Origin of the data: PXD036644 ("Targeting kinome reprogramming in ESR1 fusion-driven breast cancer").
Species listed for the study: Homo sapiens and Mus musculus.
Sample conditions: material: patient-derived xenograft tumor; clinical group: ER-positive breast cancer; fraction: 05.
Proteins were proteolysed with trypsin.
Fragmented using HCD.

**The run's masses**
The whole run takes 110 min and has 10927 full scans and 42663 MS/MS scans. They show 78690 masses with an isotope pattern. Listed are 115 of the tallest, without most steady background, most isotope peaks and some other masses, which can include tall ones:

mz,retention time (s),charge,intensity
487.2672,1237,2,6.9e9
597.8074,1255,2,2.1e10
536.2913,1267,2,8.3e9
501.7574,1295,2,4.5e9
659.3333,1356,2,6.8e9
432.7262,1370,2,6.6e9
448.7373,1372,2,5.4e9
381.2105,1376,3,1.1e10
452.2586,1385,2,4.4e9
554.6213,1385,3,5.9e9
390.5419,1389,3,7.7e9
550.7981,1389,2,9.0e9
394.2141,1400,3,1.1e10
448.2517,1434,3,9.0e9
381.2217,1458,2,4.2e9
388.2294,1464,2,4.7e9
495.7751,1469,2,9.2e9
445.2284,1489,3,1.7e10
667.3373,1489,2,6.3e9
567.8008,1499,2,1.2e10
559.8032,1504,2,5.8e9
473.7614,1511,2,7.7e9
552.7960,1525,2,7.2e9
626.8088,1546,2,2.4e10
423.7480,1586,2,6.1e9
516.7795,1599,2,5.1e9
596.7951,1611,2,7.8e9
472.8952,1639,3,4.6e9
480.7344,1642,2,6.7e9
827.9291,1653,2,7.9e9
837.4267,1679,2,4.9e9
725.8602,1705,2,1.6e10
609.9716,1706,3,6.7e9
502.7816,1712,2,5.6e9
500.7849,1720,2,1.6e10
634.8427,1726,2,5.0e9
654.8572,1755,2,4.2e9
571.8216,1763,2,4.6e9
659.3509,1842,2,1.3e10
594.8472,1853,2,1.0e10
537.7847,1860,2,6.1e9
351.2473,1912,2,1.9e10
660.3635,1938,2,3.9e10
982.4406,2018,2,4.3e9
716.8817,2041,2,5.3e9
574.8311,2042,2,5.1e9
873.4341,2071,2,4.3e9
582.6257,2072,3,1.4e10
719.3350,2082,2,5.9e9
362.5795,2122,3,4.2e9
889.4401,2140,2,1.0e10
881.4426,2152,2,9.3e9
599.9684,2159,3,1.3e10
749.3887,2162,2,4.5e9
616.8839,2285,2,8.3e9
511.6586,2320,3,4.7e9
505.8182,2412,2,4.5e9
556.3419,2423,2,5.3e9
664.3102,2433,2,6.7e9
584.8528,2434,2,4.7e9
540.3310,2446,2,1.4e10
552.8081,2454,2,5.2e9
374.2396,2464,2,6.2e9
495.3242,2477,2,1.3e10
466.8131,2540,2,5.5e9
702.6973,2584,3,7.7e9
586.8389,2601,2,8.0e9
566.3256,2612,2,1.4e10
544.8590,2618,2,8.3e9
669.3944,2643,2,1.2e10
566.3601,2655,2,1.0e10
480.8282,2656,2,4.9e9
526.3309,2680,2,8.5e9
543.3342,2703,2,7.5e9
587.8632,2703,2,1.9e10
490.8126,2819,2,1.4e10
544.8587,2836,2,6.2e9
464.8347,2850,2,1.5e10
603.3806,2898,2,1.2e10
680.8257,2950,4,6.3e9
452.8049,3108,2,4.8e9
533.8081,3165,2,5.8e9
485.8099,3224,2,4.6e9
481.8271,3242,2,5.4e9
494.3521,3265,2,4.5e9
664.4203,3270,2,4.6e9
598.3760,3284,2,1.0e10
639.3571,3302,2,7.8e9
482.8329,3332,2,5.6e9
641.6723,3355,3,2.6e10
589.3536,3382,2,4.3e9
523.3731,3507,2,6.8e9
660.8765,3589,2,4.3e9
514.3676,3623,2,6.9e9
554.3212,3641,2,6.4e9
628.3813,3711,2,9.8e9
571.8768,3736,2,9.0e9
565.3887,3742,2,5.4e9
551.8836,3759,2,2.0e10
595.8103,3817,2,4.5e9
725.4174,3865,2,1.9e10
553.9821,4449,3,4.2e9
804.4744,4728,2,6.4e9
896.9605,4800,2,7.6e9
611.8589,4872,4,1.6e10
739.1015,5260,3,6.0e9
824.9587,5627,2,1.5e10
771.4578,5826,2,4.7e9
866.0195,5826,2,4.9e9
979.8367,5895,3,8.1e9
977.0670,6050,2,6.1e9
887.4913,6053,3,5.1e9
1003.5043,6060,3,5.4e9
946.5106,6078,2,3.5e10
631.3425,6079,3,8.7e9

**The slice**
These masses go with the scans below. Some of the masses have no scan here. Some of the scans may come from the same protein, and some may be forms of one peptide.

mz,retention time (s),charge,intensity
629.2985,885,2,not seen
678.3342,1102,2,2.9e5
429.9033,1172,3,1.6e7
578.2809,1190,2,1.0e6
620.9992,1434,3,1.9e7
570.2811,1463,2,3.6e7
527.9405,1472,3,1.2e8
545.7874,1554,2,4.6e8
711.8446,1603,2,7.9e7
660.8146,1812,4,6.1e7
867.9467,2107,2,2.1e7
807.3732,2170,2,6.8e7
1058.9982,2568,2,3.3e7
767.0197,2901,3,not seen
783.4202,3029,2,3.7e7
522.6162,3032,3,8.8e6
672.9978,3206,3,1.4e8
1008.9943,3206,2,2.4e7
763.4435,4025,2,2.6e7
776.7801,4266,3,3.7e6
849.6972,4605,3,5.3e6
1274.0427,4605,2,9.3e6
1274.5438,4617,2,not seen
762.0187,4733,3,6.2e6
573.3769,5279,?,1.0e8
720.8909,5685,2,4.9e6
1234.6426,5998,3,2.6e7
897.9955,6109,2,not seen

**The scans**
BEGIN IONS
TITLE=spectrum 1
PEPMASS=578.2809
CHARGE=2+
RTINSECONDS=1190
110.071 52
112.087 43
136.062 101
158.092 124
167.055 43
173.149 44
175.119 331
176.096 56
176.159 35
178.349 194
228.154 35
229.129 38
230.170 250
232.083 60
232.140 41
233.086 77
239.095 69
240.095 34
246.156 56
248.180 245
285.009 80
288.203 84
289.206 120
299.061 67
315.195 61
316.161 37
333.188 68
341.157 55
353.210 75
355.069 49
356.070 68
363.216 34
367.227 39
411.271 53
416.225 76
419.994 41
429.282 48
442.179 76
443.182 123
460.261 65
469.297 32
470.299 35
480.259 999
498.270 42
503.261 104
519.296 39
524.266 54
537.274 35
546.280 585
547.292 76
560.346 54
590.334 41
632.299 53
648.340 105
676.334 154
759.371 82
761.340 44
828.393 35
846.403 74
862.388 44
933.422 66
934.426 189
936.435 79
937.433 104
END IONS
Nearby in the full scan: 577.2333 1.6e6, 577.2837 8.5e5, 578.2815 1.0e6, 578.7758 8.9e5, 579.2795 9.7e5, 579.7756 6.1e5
Candidates:
#1 [TMT6plex]-TESEM[Oxidation]SAR: 0.99
From: Ankyrin repeat and LEM domain-containing protein 2 (ANKLE2, Q86XL3)
Annotated peaks: precursor-64^2 at 546.280, y1 at 175.119, tag ion at 230.170, b4 at 676.334, y1-17 at 158.092, a4 at 648.340, b5-64 at 759.371, b3 at 547.292, y4-64 at 416.225, b6-64 at 846.403, y3 at 333.188, b2 at 460.261, y2 at 246.156, y6-64 at 632.299, y7-64 at 761.340, Imm-R-17 at 112.087, a3 at 519.296, y2-17 at 229.129, y3-17 at 316.161

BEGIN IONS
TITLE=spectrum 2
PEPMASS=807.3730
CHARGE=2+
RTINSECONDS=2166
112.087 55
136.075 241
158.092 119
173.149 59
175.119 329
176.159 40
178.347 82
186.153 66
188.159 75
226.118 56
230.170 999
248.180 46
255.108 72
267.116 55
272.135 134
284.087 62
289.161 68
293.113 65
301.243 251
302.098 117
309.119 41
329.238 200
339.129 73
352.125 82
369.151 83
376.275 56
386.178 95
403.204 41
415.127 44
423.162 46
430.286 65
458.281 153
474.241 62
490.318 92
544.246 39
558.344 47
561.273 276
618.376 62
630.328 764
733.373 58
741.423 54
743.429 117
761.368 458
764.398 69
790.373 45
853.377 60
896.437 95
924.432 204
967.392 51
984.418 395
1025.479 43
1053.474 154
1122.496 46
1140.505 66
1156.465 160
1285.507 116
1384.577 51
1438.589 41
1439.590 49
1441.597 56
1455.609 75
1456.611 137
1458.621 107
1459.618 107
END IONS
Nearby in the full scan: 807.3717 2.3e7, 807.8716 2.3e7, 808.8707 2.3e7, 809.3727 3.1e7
Candidates:
#1 [TMT6plex]-VEGDMYESANNR: 0.99
From: Histone acetyltransferase p300 (EP300, Q09472)
Annotated peaks: tag ion at 230.170, b4 at 630.328, b5 at 761.368, y8 at 984.418, y1 at 175.119, y5 at 561.273, a1 at 301.243, Imm-Y at 136.075, b6 at 924.432, b1 at 329.238, y10 at 1156.465, b7 at 1053.474, b2 at 458.281, y2-17 at 272.135, y1-17 at 158.092, internal EGD at 302.098, y11 at 1285.507, y3-17 at 386.178, a6 at 896.437, y2 at 289.161, b8 at 1140.505, internal YE at 293.113, a2 at 430.286, y4 at 474.241, internal EGD-18 at 284.087, y7 at 853.377, a5 at 733.373, Imm-R-17 at 112.087, y8-17 at 967.392, b8-18 at 1122.496, a7 at 1025.479, y3 at 403.204, y5-17 at 544.246

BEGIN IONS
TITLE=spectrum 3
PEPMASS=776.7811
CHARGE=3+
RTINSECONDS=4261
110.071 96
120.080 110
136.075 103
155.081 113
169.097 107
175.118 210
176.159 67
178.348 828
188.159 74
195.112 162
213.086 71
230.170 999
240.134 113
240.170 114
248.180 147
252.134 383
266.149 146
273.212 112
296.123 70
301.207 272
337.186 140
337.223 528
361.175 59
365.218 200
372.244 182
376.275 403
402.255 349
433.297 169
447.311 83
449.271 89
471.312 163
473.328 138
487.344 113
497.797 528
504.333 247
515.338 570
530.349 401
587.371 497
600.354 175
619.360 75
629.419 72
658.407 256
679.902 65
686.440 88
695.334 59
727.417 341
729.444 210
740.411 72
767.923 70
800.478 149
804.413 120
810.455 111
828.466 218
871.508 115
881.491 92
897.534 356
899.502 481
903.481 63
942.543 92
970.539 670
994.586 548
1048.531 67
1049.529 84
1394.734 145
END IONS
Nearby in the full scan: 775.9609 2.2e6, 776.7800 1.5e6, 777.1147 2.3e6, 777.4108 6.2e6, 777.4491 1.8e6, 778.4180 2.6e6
Candidates:
#1 [TMT6plex]-ATLPDTAAPPGLPPAAAGPGK[TMT6plex]: 0.99
From: Protein mono-ADP-ribosyltransferase PARP14 (PARP14, Q460N5)
Annotated peaks: tag ion at 230.170, b8 at 970.539, b3 at 515.338, y9 at 994.586, y9^2 at 497.797, y4 at 587.371, b7 at 899.502, y1 at 376.275, y3 at 530.349, internal PPG at 252.134, y8 at 897.534, b2 at 402.255, b5 at 727.417, b1 at 301.207, y5 at 658.407, b6 at 828.466, y6 at 729.444, internal PPGL at 365.218, y2 at 433.297, internal PP at 195.112, y7 at 800.478, internal APP at 266.149, internal AAPP at 337.186, a7 at 871.508, internal PG at 155.081, internal AAP at 240.134, a3 at 487.344, a1 at 273.212, b6-18 at 810.455, internal AP at 169.097, a8 at 942.543, b7-18 at 881.491, y8^2 at 449.271, internal PD at 213.086, y13^2 at 679.902

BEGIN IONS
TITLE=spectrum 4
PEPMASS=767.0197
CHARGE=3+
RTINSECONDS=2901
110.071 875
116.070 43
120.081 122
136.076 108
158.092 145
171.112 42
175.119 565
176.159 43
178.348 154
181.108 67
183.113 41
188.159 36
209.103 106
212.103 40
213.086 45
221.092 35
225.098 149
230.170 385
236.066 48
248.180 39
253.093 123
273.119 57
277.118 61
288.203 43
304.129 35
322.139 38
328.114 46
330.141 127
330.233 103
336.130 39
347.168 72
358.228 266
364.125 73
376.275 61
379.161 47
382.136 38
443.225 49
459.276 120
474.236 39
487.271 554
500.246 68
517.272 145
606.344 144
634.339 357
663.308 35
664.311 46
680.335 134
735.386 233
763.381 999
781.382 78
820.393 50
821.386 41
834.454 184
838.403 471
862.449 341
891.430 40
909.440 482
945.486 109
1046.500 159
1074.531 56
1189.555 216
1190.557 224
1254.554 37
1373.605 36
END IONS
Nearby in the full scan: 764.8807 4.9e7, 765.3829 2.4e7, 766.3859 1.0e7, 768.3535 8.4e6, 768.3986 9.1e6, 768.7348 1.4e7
Candidates:
#1 [TMT6plex]-QEFEVM[Oxidation]EDHAGTYGLGDR: 0.99
From: Microtubule-associated protein tau (MAPT, P10636)
Annotated peaks: b4 at 763.381, Imm-H at 110.071, y1 at 175.119, b2 at 487.271, y9 at 909.440, y8 at 838.403, tag ion at 230.170, b3 at 634.339, b5 at 862.449, b1 at 358.228, a4 at 735.386, b8-64+i at 1190.557, b8-64 at 1189.555, a5 at 834.454, y10 at 1046.500, internal DH-28 at 225.098, y1-17 at 158.092, y5 at 517.272, a3 at 606.344, y6 at 680.335, y3-17 at 330.141, internal DH at 253.093, Imm-F at 120.081, a2 at 459.276, b6-64 at 945.486, Imm-Y at 136.076, internal HA at 209.103, a1 at 330.233, y7 at 781.382, internal EDH-18 at 364.125, y3 at 347.168, y5-17 at 500.246, internal HA-28 at 181.108, internal EF at 277.118, y2-17 at 273.119, b7-64 at 1074.531, y8-18 at 820.393, y4-17 at 443.225, internal GTYG at 379.161, internal GL at 171.112, y9-18 at 891.430, internal GTY at 322.139, internal EDH at 382.136, y13-64 at 1373.605, internal GTY-18 at 304.129, internal YG at 221.092, y6-17 at 663.308

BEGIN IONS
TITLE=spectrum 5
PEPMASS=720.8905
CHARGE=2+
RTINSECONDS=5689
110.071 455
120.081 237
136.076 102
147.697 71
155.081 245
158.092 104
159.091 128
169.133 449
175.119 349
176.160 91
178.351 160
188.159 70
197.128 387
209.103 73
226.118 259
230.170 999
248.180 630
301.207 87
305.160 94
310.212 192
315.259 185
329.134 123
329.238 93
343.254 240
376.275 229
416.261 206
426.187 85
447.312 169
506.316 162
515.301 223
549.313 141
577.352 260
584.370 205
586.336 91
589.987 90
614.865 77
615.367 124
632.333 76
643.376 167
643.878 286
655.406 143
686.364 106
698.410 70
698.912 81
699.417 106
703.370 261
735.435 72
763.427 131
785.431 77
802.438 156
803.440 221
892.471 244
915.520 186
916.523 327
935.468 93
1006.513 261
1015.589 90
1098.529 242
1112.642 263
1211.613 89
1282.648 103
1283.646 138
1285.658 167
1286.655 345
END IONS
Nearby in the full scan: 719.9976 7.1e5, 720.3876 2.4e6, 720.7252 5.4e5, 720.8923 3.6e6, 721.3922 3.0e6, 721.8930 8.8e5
Candidates:
#1 [TMT6plex]-LYAWENIFR: 0.99
From: ATP-binding cassette sub-family C member 8 (ABCC8, Q09428)
Annotated peaks: tag ion at 230.170, y1 at 175.119, b6 at 1006.513, b3 at 577.352, b5 at 892.471, y8 at 1098.529, b1 at 343.254, Imm-F at 120.081, a1 at 315.259, b2 at 506.316, y4 at 549.313, b4 at 763.427, Imm-W at 159.091, y1-17 at 158.092, Imm-Y at 136.076, y2-17 at 305.160, y7 at 935.468, a4 at 735.435

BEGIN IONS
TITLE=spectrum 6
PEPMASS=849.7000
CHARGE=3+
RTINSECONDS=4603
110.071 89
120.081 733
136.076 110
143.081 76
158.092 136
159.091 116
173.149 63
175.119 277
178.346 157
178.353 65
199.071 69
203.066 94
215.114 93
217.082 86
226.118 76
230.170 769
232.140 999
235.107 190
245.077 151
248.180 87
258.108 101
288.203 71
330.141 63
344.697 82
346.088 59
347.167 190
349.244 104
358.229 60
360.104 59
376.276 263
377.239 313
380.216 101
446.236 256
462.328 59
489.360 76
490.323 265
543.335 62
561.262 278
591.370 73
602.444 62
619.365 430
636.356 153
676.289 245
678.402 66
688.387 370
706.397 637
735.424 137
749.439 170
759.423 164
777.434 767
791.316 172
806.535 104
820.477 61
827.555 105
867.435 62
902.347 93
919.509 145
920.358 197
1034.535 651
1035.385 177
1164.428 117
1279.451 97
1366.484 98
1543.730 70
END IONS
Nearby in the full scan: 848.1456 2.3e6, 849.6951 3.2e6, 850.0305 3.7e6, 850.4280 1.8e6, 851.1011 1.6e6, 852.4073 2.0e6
Candidates:
#1 [TMT6plex]-FLESAAADFSDEDEDDDVDGR: 0.99
From: Striatin (STRN, O43815)
Annotated peaks: y2 at 232.140, tag ion at 230.170, b5 at 777.434, Imm-F at 120.081, b8 at 1034.535, b4 at 706.397, b3 at 619.365, b4-18 at 688.387, b1 at 377.239, y5 at 561.262, y1 at 175.119, b2 at 490.323, y4 at 446.236, y6 at 676.289, y8 at 920.358, y3 at 347.167, internal FS at 235.107, y9 at 1035.385, y7 at 791.316, a5 at 749.439, b5-18 at 759.423, internal DE at 245.077, b7 at 919.509, y1-17 at 158.092, y10 at 1164.428, a1 at 349.244, internal AAD at 258.108, y12 at 1366.484, y11 at 1279.451, internal SD at 203.066, y2-17 at 215.114, y8-18 at 902.347, internal ES at 217.082, internal AA at 143.081, a3 at 591.370, internal ES-18 at 199.071, a4 at 678.402, y3-17 at 330.141, internal DDD at 346.088, internal DED at 360.104, a2 at 462.328

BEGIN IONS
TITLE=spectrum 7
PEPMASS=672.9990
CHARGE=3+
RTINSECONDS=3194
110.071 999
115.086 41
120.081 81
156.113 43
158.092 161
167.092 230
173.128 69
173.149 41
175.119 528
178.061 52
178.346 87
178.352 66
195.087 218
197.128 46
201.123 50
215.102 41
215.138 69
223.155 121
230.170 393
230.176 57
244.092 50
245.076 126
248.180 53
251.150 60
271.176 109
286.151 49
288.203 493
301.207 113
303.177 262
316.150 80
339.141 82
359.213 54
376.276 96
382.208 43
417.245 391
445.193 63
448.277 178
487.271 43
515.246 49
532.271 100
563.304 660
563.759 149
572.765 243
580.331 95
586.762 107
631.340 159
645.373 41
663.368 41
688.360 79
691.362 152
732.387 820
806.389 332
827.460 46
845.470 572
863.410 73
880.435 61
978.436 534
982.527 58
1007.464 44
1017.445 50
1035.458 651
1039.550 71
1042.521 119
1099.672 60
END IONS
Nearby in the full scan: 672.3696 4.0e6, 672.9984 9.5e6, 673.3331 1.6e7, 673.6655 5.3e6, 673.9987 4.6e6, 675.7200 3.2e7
Candidates:
#1 [TMT6plex]-AFDQDGDGHITVDELR: 0.99
From: Calmodulin-like protein 5 (CALML5, Q9NZT1), a common contaminant
Annotated peaks: Imm-H at 110.071, y6 at 732.387, b3 at 563.304, b8 at 1035.458, y7 at 845.470, b7 at 978.436, y1 at 175.119, y2 at 288.203, tag ion at 230.170, y3 at 417.245, b5 at 806.389, internal GH-28 at 167.092, internal GH at 195.087, b2 at 448.277, y1-17 at 158.092, y5 at 631.340, b4 at 691.362, internal DE at 245.076, internal HI-28 at 223.155, b1 at 301.207, y2-17 at 271.176, b9^2 at 586.762, y4 at 532.271, Imm-F at 120.081, internal TVD at 316.150, b6 at 863.410, y9 at 1039.550, internal IT at 215.138, internal TV-28 at 173.128, internal TVDE at 445.193, internal HI at 251.150, y8 at 982.527, internal DQ at 244.092, b8-18 at 1017.445, internal TV at 201.123, y4-17 at 515.246, internal IT-18 at 197.128, y7-18 at 827.460, a8 at 1007.464, a4 at 663.368, internal VD at 215.102

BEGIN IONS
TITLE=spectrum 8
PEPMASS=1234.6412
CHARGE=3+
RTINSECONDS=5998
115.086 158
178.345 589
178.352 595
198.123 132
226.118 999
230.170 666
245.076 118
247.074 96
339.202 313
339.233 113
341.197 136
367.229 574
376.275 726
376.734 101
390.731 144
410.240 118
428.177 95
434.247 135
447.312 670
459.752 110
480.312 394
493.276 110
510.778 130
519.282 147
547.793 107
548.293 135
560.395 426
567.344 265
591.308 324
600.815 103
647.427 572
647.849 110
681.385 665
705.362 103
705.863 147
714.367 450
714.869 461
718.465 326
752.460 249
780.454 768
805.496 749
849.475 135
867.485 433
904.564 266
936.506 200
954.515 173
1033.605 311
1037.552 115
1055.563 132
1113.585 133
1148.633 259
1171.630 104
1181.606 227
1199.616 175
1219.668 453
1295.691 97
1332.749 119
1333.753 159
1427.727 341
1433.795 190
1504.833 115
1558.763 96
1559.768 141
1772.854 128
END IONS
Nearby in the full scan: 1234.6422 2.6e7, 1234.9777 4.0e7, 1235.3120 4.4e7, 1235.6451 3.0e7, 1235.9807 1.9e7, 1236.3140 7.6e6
Candidates:
#1 [TMT6plex]-HLSNVSSTGSIDMVDSPQLATLADEVSASLAK[TMT6plex]: 0.99
From: Microtubule-associated protein tau (MAPT, P10636)
Annotated peaks: internal PQ at 226.118, b5 at 780.454, y6 at 805.496, y1 at 376.275, y2 at 447.312, tag ion at 230.170, b4 at 681.385, b1 at 367.229, y4 at 647.427, b12^2+i at 714.869, y10 at 1219.668, b12^2 at 714.367, b6 at 867.485, y3 at 560.395, b2 at 480.312, b12 at 1427.727, y5 at 718.465, b10-18^2 at 591.308, internal PQL at 339.202, y8 at 1033.605, y7 at 904.564, b3 at 567.344, y9 at 1148.633, a5 at 752.460, b10-18 at 1181.606, b7-18 at 936.506, y12 at 1433.795, b10 at 1199.616, b7 at 954.515, y11+i at 1333.753, b8-18^2 at 519.282, b12-18^2+i at 705.863, b5^2 at 390.731, b13+i at 1559.768, b4^2 at 341.197, b9-18^2+i at 548.293, b6-18 at 849.475, b6^2 at 434.247, internal PQ-28 at 198.123, b8 at 1055.563, b15 at 1772.854, y11 at 1332.749, internal DE at 245.076, internal PQLA at 410.240, y13 at 1504.833, b8-18 at 1037.552, a1 at 339.233, b11-18^2 at 647.849, b9-18^2 at 547.793, a10 at 1171.630, b12-18^2 at 705.362, b13 at 1558.763, internal DM at 247.074, internal DSPQ at 428.177

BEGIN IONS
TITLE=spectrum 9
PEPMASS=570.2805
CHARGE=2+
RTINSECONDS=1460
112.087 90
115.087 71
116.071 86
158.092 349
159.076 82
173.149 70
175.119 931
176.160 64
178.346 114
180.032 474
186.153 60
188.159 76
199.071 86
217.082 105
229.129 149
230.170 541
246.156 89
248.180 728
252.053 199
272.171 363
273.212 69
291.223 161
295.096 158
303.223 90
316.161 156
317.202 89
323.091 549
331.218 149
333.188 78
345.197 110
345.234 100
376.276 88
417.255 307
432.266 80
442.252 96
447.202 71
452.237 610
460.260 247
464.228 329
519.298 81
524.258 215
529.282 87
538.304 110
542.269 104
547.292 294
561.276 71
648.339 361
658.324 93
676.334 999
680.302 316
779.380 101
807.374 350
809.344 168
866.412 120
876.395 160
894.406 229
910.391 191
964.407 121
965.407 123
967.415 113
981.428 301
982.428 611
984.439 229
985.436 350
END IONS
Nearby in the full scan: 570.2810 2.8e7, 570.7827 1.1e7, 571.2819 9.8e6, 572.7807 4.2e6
Compared with scan 1, this peptide measures about 16.00 Da lighter. The peaks in common include scan 1's b2, b3, b4, y1, y2 and y3.
Candidates:
#1 [TMT6plex]-TESEMSAR: 0.99
From: Ankyrin repeat and LEM domain-containing protein 2 (ANKLE2, Q86XL3)
Annotated peaks: b4 at 676.334, y1 at 175.119, tag ion at 230.170, a4 at 648.339, b5 at 807.374, y1-17 at 158.092, y4 at 464.228, y6 at 680.302, b3 at 547.292, b2 at 460.260, b6 at 894.406, y7 at 809.344, b6-18 at 876.395, y3-17 at 316.161, y2-17 at 229.129, b1 at 331.218, a6 at 866.412, a5 at 779.380, b2-18 at 442.252, b4-18 at 658.324, a1 at 303.223, Imm-R-17 at 112.087, y2 at 246.156, b3-18 at 529.282, a3 at 519.298, a2 at 432.266, y3 at 333.188, precursor-18^2 at 561.276, y4-17 at 447.202

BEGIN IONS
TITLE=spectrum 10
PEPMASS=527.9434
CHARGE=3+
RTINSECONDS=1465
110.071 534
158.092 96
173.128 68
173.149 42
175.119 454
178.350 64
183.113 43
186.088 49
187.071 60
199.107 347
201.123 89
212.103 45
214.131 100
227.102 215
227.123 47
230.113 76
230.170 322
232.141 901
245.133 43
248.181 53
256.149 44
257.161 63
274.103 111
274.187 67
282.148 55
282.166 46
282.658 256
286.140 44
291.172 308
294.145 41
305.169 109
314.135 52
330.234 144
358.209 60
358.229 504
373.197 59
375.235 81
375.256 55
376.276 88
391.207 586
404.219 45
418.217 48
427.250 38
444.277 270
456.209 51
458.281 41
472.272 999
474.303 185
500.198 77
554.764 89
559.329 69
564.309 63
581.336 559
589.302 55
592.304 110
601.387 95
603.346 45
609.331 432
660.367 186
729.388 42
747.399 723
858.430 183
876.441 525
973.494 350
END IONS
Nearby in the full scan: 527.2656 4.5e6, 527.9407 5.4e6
Candidates:
#1 [TMT6plex]-QNHPESGEVTVR: 0.99
From: Histone acetyltransferase p300 (EP300, Q09472)
Annotated peaks: b2 at 472.272, y7 at 747.399, a3 at 581.336, Imm-H at 110.071, y8 at 876.441, b1 at 358.229, y1 at 175.119, b3 at 609.331, y9 at 973.494, internal PE-28 at 199.107, tag ion at 230.170, a2 at 444.277, internal PE at 227.102, y6 at 660.367, y4 at 474.303, y8-18 at 858.430, a1 at 330.234, internal ESG at 274.103, b3-17 at 592.304, b3^2 at 305.169, y1-17 at 158.092, internal VT at 201.123, b8^2 at 554.764, y3 at 375.235, internal PESGE at 500.198, internal VT-28 at 173.128, y2 at 274.187, y2-17 at 257.161, y3-17 at 358.209, internal GE at 187.071, internal PES at 314.135, b5^2 at 418.217, y5 at 603.346, internal GEV at 286.140, internal VT-18 at 183.113, y7-18 at 729.388

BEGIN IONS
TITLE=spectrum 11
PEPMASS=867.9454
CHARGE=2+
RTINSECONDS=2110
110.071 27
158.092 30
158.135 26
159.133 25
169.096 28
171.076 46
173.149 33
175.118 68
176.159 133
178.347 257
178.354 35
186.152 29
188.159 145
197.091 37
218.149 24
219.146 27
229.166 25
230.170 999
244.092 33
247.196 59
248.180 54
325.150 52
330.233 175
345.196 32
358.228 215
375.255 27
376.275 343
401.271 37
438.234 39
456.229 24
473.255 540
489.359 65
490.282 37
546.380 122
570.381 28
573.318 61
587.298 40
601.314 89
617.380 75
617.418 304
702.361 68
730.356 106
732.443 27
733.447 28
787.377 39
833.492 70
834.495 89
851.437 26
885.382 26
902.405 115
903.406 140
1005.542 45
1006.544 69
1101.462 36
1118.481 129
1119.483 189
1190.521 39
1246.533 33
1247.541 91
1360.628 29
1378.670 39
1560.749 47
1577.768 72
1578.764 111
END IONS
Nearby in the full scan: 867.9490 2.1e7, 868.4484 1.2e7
Candidates:
#1 [TMT6plex]-QDQEGDTDAGLK[TMT6plex]: 0.99
From: Microtubule-associated protein tau (MAPT, P10636)
Annotated peaks: tag ion at 230.170, b2 at 473.255, y1 at 376.275, y4 at 617.418, b1 at 358.228, a1 at 330.233, b8 at 1118.481, y3 at 546.380, b6 at 902.405, b4 at 730.356, b3 at 601.314, y6 at 833.492, a4 at 702.361, y2 at 489.359, a3 at 573.318, y8 at 1005.542, b5 at 787.377, b8-17 at 1101.462, internal DQ at 244.092, b10 at 1246.533, y5 at 732.443, b6-17 at 885.382, b2-17 at 456.229

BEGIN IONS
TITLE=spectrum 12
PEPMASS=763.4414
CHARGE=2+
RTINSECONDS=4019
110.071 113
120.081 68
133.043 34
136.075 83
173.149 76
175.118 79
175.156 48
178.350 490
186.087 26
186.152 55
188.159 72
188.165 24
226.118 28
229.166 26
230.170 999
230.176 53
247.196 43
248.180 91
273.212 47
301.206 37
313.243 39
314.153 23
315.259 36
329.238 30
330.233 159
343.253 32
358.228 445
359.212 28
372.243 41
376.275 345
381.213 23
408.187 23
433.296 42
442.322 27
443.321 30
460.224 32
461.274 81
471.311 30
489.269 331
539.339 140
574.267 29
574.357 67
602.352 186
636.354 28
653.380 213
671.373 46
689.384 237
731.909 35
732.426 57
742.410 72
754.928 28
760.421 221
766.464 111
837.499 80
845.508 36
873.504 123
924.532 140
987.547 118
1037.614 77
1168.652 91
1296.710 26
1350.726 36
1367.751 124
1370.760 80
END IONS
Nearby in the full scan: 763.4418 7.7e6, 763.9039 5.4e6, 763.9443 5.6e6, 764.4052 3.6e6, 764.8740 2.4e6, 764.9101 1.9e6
Candidates:
#1 [TMT6plex]-QMLSALNYK[TMT6plex]: 0.99
From: Protein mono-ADP-ribosyltransferase PARP14 (PARP14, Q460N5)
Annotated peaks: tag ion at 230.170, b1 at 358.228, y1 at 376.275, b2 at 489.269, b4 at 689.384, b5 at 760.421, y3 at 653.380, b3 at 602.352, a1 at 330.233, y2 at 539.339, y6 at 924.532, b6 at 873.504, b7 at 987.547, y4 at 766.464, y8 at 1168.652, Imm-Y at 136.075, a2 at 461.274, y5 at 837.499, y7 at 1037.614, b5-18 at 742.410, a3 at 574.357, a5 at 732.426, b4-18 at 671.373, a6 at 845.508, precursor-17^2 at 754.928, y3-17 at 636.354

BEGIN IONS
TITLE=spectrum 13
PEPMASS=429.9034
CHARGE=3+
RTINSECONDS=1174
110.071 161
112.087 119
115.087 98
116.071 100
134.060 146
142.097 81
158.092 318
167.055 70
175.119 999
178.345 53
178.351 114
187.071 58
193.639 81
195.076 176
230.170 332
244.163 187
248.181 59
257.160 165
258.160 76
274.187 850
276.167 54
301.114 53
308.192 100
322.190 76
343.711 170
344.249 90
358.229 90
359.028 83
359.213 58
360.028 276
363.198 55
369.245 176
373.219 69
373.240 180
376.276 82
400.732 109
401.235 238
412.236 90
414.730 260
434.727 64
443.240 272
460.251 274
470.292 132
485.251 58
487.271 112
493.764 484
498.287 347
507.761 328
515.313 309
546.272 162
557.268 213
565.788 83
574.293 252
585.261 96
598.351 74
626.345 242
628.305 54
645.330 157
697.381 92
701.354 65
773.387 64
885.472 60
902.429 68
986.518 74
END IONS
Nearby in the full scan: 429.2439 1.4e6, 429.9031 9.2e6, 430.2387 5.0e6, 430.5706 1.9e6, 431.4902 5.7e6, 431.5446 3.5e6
Candidates:
#1 [TMT6plex]-REQANGEVR: 0.99
From: Histone acetyltransferase p300 (EP300, Q09472) (or a close relative)
Annotated peaks: y1 at 175.119, y2 at 274.187, b2-17 at 498.287, tag ion at 230.170, b7^2 at 507.761, y1-17 at 158.092, b2 at 515.313, y4 at 460.251, b6^2 at 443.240, b5^2 at 414.730, y5 at 574.293, b3-17 at 626.345, y5-17 at 557.268, y2-17 at 257.160, y6 at 645.330, Imm-R-17 at 112.087, b4-17 at 697.381, b1^2 at 193.639, b3^2 at 322.190, b2^2 at 258.160, y8 at 902.429, y7 at 773.387, b6-17^2 at 434.727, b6 at 885.472, internal GE at 187.071, y6-17 at 628.305, internal NGE at 301.114

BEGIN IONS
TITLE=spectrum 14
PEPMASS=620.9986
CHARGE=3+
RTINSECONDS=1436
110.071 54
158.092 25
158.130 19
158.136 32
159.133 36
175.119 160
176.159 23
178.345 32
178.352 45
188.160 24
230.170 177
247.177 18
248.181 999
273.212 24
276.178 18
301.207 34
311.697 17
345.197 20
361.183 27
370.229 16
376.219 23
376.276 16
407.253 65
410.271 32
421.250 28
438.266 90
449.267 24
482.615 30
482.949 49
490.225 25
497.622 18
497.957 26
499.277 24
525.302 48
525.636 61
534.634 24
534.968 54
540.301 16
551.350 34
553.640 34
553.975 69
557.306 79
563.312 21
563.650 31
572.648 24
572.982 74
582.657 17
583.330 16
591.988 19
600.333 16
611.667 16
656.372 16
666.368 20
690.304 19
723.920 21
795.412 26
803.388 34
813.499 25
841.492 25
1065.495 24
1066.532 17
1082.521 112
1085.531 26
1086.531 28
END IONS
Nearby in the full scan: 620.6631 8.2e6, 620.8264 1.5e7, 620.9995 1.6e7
Candidates: no confident match

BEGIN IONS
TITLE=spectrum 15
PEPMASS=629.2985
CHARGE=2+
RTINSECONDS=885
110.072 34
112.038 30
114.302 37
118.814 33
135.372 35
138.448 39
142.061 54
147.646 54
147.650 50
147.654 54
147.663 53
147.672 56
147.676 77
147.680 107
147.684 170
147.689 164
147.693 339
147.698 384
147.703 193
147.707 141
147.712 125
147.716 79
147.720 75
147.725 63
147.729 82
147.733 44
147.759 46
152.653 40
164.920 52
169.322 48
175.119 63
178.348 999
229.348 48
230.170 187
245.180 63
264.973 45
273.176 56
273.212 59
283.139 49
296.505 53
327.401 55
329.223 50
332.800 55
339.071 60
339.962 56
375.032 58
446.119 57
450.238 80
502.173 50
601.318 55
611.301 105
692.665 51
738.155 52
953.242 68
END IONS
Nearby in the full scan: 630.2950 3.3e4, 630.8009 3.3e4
Candidates: unknown

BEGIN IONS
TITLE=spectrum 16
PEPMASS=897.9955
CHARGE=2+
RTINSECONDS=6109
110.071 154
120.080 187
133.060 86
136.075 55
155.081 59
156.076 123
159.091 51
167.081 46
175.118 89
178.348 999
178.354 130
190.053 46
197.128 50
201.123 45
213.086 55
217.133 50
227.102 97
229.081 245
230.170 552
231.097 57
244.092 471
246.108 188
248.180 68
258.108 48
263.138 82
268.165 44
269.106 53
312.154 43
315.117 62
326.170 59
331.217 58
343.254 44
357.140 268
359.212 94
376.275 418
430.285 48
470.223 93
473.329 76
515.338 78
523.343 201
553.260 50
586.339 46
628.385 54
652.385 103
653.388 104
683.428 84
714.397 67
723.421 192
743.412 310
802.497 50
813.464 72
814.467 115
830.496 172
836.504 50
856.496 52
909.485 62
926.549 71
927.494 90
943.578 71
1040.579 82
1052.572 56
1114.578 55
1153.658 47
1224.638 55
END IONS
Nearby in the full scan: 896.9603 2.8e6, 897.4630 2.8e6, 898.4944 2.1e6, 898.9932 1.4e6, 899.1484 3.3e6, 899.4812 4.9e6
Candidates:
#1 [TMT6plex]-EVLGDLEEFLVFR: 0.90
From: Phospholipid-transporting ATPase ABCA3 (Abca3, Q8R420, Mus musculus)
Annotated peaks: tag ion at 230.170, b5 at 743.412, Imm-F at 120.080, b1 at 359.212, y1 at 175.118, a1 at 331.217, y8 at 1052.572, b8 at 1114.578, b4 at 628.385, b6 at 856.496, a2 at 430.285

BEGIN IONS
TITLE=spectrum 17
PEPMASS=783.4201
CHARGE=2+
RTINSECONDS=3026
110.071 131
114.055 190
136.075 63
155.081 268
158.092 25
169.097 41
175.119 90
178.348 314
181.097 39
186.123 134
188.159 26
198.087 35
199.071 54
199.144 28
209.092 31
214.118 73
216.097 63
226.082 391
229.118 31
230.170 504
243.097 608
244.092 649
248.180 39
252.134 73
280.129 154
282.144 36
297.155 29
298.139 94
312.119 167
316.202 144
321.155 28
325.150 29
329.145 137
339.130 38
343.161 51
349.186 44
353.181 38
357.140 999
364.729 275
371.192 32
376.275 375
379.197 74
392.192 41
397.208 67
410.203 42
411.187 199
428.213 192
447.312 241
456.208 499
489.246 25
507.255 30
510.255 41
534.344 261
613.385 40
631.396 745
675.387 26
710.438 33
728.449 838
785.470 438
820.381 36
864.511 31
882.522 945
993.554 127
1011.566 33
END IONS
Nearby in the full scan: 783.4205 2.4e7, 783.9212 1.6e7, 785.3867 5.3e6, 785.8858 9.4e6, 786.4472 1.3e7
Candidates:
#1 [Acetyl]-AENVVEPGPPSAK[TMT6plex]: 0.99
From: Histone acetyltransferase p300 (EP300, Q09472)
Annotated peaks: b3 at 357.140, y7 at 882.522, y5 at 728.449, y4 at 631.396, internal EN at 244.092, b2 at 243.097, tag ion at 230.170, b4 at 456.208, y6 at 785.470, internal EN-18 at 226.082, y1 at 376.275, internal PG at 155.081, y3 at 534.344, y2 at 447.312, a4 at 428.213, b1 at 114.055, a3 at 329.145, internal NV-28 at 186.123, y8-18 at 993.554, internal PGP at 252.134, internal NV at 214.118, internal EN-28 at 216.097, internal ENV at 343.161, internal PGPP at 349.186, y4-18 at 613.385, b3-18 at 339.130, internal PPSA at 353.181, b8-18 at 820.381, internal PPS at 282.144, y5-18 at 710.438, y8 at 1011.566, internal VE at 229.118, y7-18 at 864.511, internal PGPPSA at 507.255, internal ENV-18 at 325.150, internal VV at 199.144

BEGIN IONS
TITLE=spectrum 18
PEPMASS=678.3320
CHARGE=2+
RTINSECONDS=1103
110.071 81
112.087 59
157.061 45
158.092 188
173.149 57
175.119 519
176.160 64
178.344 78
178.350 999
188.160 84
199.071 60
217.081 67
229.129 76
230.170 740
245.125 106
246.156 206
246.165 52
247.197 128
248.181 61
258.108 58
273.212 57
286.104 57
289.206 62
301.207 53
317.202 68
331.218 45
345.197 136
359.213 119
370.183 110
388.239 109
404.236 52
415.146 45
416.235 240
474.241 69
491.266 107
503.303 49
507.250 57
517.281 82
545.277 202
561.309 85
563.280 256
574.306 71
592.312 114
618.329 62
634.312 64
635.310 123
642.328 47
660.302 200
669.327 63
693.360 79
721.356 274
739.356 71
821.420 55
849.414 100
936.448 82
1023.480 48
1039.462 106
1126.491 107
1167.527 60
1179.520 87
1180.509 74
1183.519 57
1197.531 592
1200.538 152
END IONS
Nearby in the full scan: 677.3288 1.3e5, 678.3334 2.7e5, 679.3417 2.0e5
Candidates:
#1 [TMT6plex]-SSSTEQSSASR: 0.99
From: Segment polarity protein dishevelled homolog DVL-2 (DVL2, O14641) (or a close relative)
Annotated peaks: tag ion at 230.170, y1 at 175.119, b5 at 721.356, y1-17 at 158.092, y6 at 635.310, b4 at 592.312, b3 at 491.266, y10 at 1039.462, y2-17 at 245.125, b6 at 849.414, b7 at 936.448, a5 at 693.360, b4-18 at 574.306, b1 at 317.202, precursor-18^2 at 669.327, a1 at 289.206, Imm-R-17 at 112.087, y5 at 507.250, a6 at 821.420, b2 at 404.236, b8 at 1023.480

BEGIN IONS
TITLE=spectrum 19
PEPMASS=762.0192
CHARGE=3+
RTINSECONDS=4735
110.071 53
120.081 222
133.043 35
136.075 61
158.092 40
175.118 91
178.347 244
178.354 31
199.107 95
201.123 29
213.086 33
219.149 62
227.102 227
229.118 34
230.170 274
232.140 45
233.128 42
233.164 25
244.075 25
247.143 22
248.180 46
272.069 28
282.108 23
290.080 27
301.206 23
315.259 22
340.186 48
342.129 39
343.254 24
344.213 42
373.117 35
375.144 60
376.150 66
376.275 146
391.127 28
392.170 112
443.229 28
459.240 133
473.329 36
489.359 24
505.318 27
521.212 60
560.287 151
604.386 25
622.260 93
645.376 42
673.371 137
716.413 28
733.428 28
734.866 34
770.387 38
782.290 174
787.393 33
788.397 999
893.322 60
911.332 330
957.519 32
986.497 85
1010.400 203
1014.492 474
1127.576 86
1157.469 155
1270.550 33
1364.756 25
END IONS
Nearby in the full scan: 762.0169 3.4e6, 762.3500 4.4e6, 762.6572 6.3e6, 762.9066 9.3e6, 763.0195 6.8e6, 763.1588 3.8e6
Candidates:
#1 [TMT6plex]-NDTLDPELFVEC[Carbamidomethyl]TEC[Carbamidomethyl]GR: 0.99
From: Histone acetyltransferase p300 (EP300, Q09472)
Annotated peaks: b5 at 788.397, b7 at 1014.492, y7 at 911.332, tag ion at 230.170, internal PE at 227.102, Imm-F at 120.081, y8 at 1010.400, y6 at 782.290, y9 at 1157.469, b3 at 560.287, b4 at 673.371, b2 at 459.240, y3 at 392.170, internal PE-28 at 199.107, y5 at 622.260, y1 at 175.118, b8 at 1127.576, a7 at 986.497, internal FV-28 at 219.149, y4 at 521.212, y3-17 at 375.144, y7-18 at 893.322, internal PEL at 340.186, y2 at 232.140, b1 at 344.213, a4 at 645.376, y1-17 at 158.092, internal DPE at 342.129, b5-18 at 770.387, internal EC[Carbamidomethyl]T-18 at 373.117, Imm-C(cam) at 133.043, internal LD at 229.118, y10 at 1270.550, internal DP at 213.086, internal LD-28 at 201.123, internal EC[Carbamidomethyl]T at 391.127, internal EC[Carbamidomethyl]-18 at 272.069, internal EC[Carbamidomethyl] at 290.080, internal FV at 247.143

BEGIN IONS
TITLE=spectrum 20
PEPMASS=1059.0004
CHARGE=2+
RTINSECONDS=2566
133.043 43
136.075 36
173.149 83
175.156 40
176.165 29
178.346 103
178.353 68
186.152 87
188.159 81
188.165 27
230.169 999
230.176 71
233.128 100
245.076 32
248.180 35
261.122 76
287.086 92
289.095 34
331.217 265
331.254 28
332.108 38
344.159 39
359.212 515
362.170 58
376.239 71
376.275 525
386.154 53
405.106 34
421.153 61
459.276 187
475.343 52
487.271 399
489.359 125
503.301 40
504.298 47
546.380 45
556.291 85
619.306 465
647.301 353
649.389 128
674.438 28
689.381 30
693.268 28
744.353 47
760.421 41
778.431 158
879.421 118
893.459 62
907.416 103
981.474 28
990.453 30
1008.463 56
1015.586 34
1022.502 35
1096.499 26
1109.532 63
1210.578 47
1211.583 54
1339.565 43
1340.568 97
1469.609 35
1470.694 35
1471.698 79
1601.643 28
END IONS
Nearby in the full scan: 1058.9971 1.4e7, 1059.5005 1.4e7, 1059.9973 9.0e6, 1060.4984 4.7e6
Candidates:
#1 [TMT6plex]-EQC[Carbamidomethyl]PYTSEDEC[Carbamidomethyl]IK[TMT6plex]: 0.99
From: Protein mono-ADP-ribosyltransferase PARP14 (PARP14, Q460N5)
Annotated peaks: tag ion at 230.169, y1 at 376.275, b1 at 359.212, a3 at 619.306, b2 at 487.271, b3 at 647.301, a1 at 331.217, a2 at 459.276, y4 at 778.431, y3 at 649.389, y2 at 489.359, a5 at 879.421, b5 at 907.416, internal PY-28 at 233.128, internal PY at 261.122, y7 at 1109.532, y5 at 893.459, internal C[Carbamidomethyl]PY at 421.153, internal PYT at 362.170, b6 at 1008.463, y8+i at 1211.583, y8 at 1210.578, b4 at 744.353, Imm-C(cam) at 133.043, b9 at 1339.565, y4-18 at 760.421, internal PYT-18 at 344.159, internal SED at 332.108, Imm-Y at 136.075, y10 at 1470.694, y6 at 1022.502, internal QC[Carbamidomethyl] at 289.095, internal DEC[Carbamidomethyl] at 405.106, internal ED at 245.076, b6-18 at 990.453, internal PYTSED at 693.268

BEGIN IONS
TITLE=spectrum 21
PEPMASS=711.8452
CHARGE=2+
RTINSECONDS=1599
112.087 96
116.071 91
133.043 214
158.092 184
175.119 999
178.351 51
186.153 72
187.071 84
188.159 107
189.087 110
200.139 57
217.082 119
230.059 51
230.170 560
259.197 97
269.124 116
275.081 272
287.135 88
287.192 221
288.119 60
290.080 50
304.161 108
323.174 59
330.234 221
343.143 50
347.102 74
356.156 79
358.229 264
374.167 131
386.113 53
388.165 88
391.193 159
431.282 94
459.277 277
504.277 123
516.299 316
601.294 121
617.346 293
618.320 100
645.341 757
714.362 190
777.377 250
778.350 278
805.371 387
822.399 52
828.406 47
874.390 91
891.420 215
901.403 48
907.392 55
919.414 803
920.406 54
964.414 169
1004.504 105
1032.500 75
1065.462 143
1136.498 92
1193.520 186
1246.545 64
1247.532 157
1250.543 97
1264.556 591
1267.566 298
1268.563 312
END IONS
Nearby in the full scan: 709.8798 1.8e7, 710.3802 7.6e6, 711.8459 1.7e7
Candidates:
#1 [TMT6plex]-GATGEC[Carbamidomethyl]NISER: 0.99
From: BTB/POZ domain-containing protein KCTD3 (KCTD3, Q9Y597)
Annotated peaks: y1 at 175.119, b7 at 919.414, b5 at 645.341, tag ion at 230.170, b6 at 805.371, b4 at 516.299, a5 at 617.346, y6 at 778.350, b3 at 459.277, internal C[Carbamidomethyl]N at 275.081, b2 at 358.229, a6 at 777.377, a2 at 330.234, b1 at 287.192, a7 at 891.420, Imm-C(cam) at 133.043, y1-17 at 158.092, y8 at 964.414, y3 at 391.193, y9 at 1065.462, y3-17 at 374.167, y4 at 504.277, y5-17 at 601.294, internal SE at 217.082, internal SE-28 at 189.087, y2 at 304.161, a8 at 1004.504, y5 at 618.320, a1 at 259.197, Imm-R-17 at 112.087, a3 at 431.282, y10 at 1136.498, y2-17 at 287.135, internal C[Carbamidomethyl]NI at 388.165, internal GE at 187.071, b8 at 1032.500, internal GEC[Carbamidomethyl] at 347.102, internal TGE at 288.119, y7 at 907.392, internal EC[Carbamidomethyl] at 290.080, b7-18 at 901.403

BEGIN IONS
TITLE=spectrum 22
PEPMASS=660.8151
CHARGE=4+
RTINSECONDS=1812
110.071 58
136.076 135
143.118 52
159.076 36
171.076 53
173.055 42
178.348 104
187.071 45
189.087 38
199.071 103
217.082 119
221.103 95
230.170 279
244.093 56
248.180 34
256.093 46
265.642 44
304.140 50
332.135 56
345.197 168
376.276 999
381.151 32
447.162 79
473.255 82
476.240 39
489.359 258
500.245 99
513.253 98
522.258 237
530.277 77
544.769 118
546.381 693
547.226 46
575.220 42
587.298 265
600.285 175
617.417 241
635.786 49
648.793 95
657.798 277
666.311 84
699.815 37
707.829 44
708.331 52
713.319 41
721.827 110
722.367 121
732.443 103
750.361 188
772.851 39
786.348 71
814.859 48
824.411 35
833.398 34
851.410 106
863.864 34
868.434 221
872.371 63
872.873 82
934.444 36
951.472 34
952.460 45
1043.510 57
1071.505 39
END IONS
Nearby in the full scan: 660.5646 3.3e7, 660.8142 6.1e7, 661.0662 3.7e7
Against scan 11, the neutral mass is about 905.36 Da heavier. The peaks in common include scan 11's y1, y2, y3, y4 and y5.
Candidates:
#1 [TMT6plex]-DQGGYTM[Oxidation]HQDQEGDTDAGLK[TMT6plex]: 0.90
From: Microtubule-associated protein tau (MAPT, P10636)
Annotated peaks: y1 at 376.276, y3 at 546.381, tag ion at 230.170, b4 at 587.298, y2 at 489.359, y4 at 617.417, b5 at 750.361, b1 at 345.197, Imm-Y at 136.076, a5 at 722.367, internal DT at 217.082, b6 at 851.410, y5 at 732.443, internal DT-18 at 199.071, b3-17 at 513.253, b2 at 473.255, b3 at 530.277, Imm-H at 110.071, internal QD at 244.093, internal EG at 187.071, internal GD at 173.055, b8-64 at 1071.505, internal DT-28 at 189.087, internal EG-28 at 159.076, b7-64 at 934.444, b6-18 at 833.398, internal HQD at 381.151

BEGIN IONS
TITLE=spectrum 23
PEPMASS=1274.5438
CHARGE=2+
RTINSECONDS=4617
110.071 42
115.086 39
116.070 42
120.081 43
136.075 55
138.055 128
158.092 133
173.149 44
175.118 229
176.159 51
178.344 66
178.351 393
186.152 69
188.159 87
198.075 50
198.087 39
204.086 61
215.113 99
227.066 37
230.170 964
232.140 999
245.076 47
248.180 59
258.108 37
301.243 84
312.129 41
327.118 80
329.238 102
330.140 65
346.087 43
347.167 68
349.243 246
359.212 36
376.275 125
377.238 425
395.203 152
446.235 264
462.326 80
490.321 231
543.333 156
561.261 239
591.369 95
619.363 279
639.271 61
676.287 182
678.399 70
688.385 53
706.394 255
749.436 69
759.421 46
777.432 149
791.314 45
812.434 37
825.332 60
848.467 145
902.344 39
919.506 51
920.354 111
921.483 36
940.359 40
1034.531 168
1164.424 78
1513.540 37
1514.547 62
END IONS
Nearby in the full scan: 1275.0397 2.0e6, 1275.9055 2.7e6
Candidates:
#1 [TMT6plex]-FLESAAADFSDEDEDDDVDGR via the M+1 peak: 0.99
From: Striatin (STRN, O43815)
Annotated peaks: y2 at 232.140, tag ion at 230.170, b1 at 377.238, b3 at 619.363, y4 at 446.235, b4 at 706.394, a1 at 349.243, y5 at 561.261, b2 at 490.321, y1 at 175.118, y6 at 676.287, b8 at 1034.531, b5 at 777.432, b6 at 848.467, y1-17 at 158.092, y8 at 920.354, y2-17 at 215.113, a3 at 591.369, a2 at 462.326, y10 at 1164.424, a4 at 678.399, a5 at 749.436, y3 at 347.167, y3-17 at 330.140, y13+i at 1514.547, b4-18 at 688.385, b7 at 919.506, internal DE at 245.076, b5-18 at 759.421, y7 at 791.314, Imm-F at 120.081, internal DDD at 346.087, y8-18 at 902.344, internal AAD at 258.108, internal DE-18 at 227.066, y13 at 1513.540

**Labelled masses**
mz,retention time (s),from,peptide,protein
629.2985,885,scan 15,no label,-
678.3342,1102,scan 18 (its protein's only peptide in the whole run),[TMT6plex]-SSSTEQSSASR,DVL2 (or a close relative) (rests on one peptide)
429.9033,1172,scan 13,[TMT6plex]-REQANGEVR,EP300 (or a close relative)
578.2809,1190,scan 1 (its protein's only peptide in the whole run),[TMT6plex]-TESEM[Oxidation]SAR,ANKLE2 (rests on one peptide)
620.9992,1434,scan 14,no label,-
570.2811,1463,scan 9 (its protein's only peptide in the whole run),[TMT6plex]-TESEMSAR,ANKLE2 (rests on one peptide)
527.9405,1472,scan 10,[TMT6plex]-QNHPESGEVTVR,EP300
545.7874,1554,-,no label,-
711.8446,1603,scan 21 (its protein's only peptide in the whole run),[TMT6plex]-GATGEC[Carbamidomethyl]NISER,KCTD3 (rests on one peptide)
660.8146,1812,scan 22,[TMT6plex]-DQGGYTM[Oxidation]HQDQEGDTDAGLK[TMT6plex],MAPT
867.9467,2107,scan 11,[TMT6plex]-QDQEGDTDAGLK[TMT6plex],MAPT
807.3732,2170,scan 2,[TMT6plex]-VEGDMYESANNR,EP300
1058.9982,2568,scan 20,[TMT6plex]-EQC[Carbamidomethyl]PYTSEDEC[Carbamidomethyl]IK[TMT6plex],PARP14
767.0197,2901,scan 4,[TMT6plex]-QEFEVM[Oxidation]EDHAGTYGLGDR,MAPT
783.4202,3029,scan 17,[Acetyl]-AENVVEPGPPSAK[TMT6plex],EP300
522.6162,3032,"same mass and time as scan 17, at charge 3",[Acetyl]-AENVVEPGPPSAK[TMT6plex],EP300
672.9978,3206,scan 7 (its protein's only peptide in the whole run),[TMT6plex]-AFDQDGDGHITVDELR,"CALML5, a contaminant (rests on one peptide)"
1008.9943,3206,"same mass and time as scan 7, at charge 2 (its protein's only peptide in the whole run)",[TMT6plex]-AFDQDGDGHITVDELR,"CALML5, a contaminant (rests on one peptide)"
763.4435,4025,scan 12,[TMT6plex]-QMLSALNYK[TMT6plex],PARP14
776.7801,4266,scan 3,[TMT6plex]-ATLPDTAAPPGLPPAAAGPGK[TMT6plex],PARP14
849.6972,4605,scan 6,[TMT6plex]-FLESAAADFSDEDEDDDVDGR,STRN
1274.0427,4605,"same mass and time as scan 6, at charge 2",[TMT6plex]-FLESAAADFSDEDEDDDVDGR,STRN
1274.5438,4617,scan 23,[TMT6plex]-FLESAAADFSDEDEDDDVDGR via the M+1 peak,STRN
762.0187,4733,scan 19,[TMT6plex]-NDTLDPELFVEC[Carbamidomethyl]TEC[Carbamidomethyl]GR,EP300
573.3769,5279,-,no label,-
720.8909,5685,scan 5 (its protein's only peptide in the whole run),[TMT6plex]-LYAWENIFR,ABCC8 (rests on one peptide)
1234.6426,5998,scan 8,[TMT6plex]-HLSNVSSTGSIDMVDSPQLATLADEVSASLAK[TMT6plex],MAPT
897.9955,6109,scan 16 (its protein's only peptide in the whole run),[TMT6plex]-EVLGDLEEFLVFR,Abca3 (rests on one peptide)

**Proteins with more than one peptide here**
- Scans 2, 10, 13, 17 and 19: 5 peptides of Histone acetyltransferase p300 (EP300, Q09472). These scans cover residues 2-14, 354-362, 615-626, 1236-1252 and 1313-1324 of its 2414 residues. 1 of the peptides could also come from a close relative.
- Scans 3, 12 and 20: 3 peptides of Protein mono-ADP-ribosyltransferase PARP14 (PARP14, Q460N5). These scans cover residues 591-599, 980-1000 and 1453-1465 of its 1801 residues.
- Scans 4, 8, 11 and 22: 4 peptides of Microtubule-associated protein tau (MAPT, P10636). These scans cover residues 6-23, 25-44 and 724-755 of its 758 residues.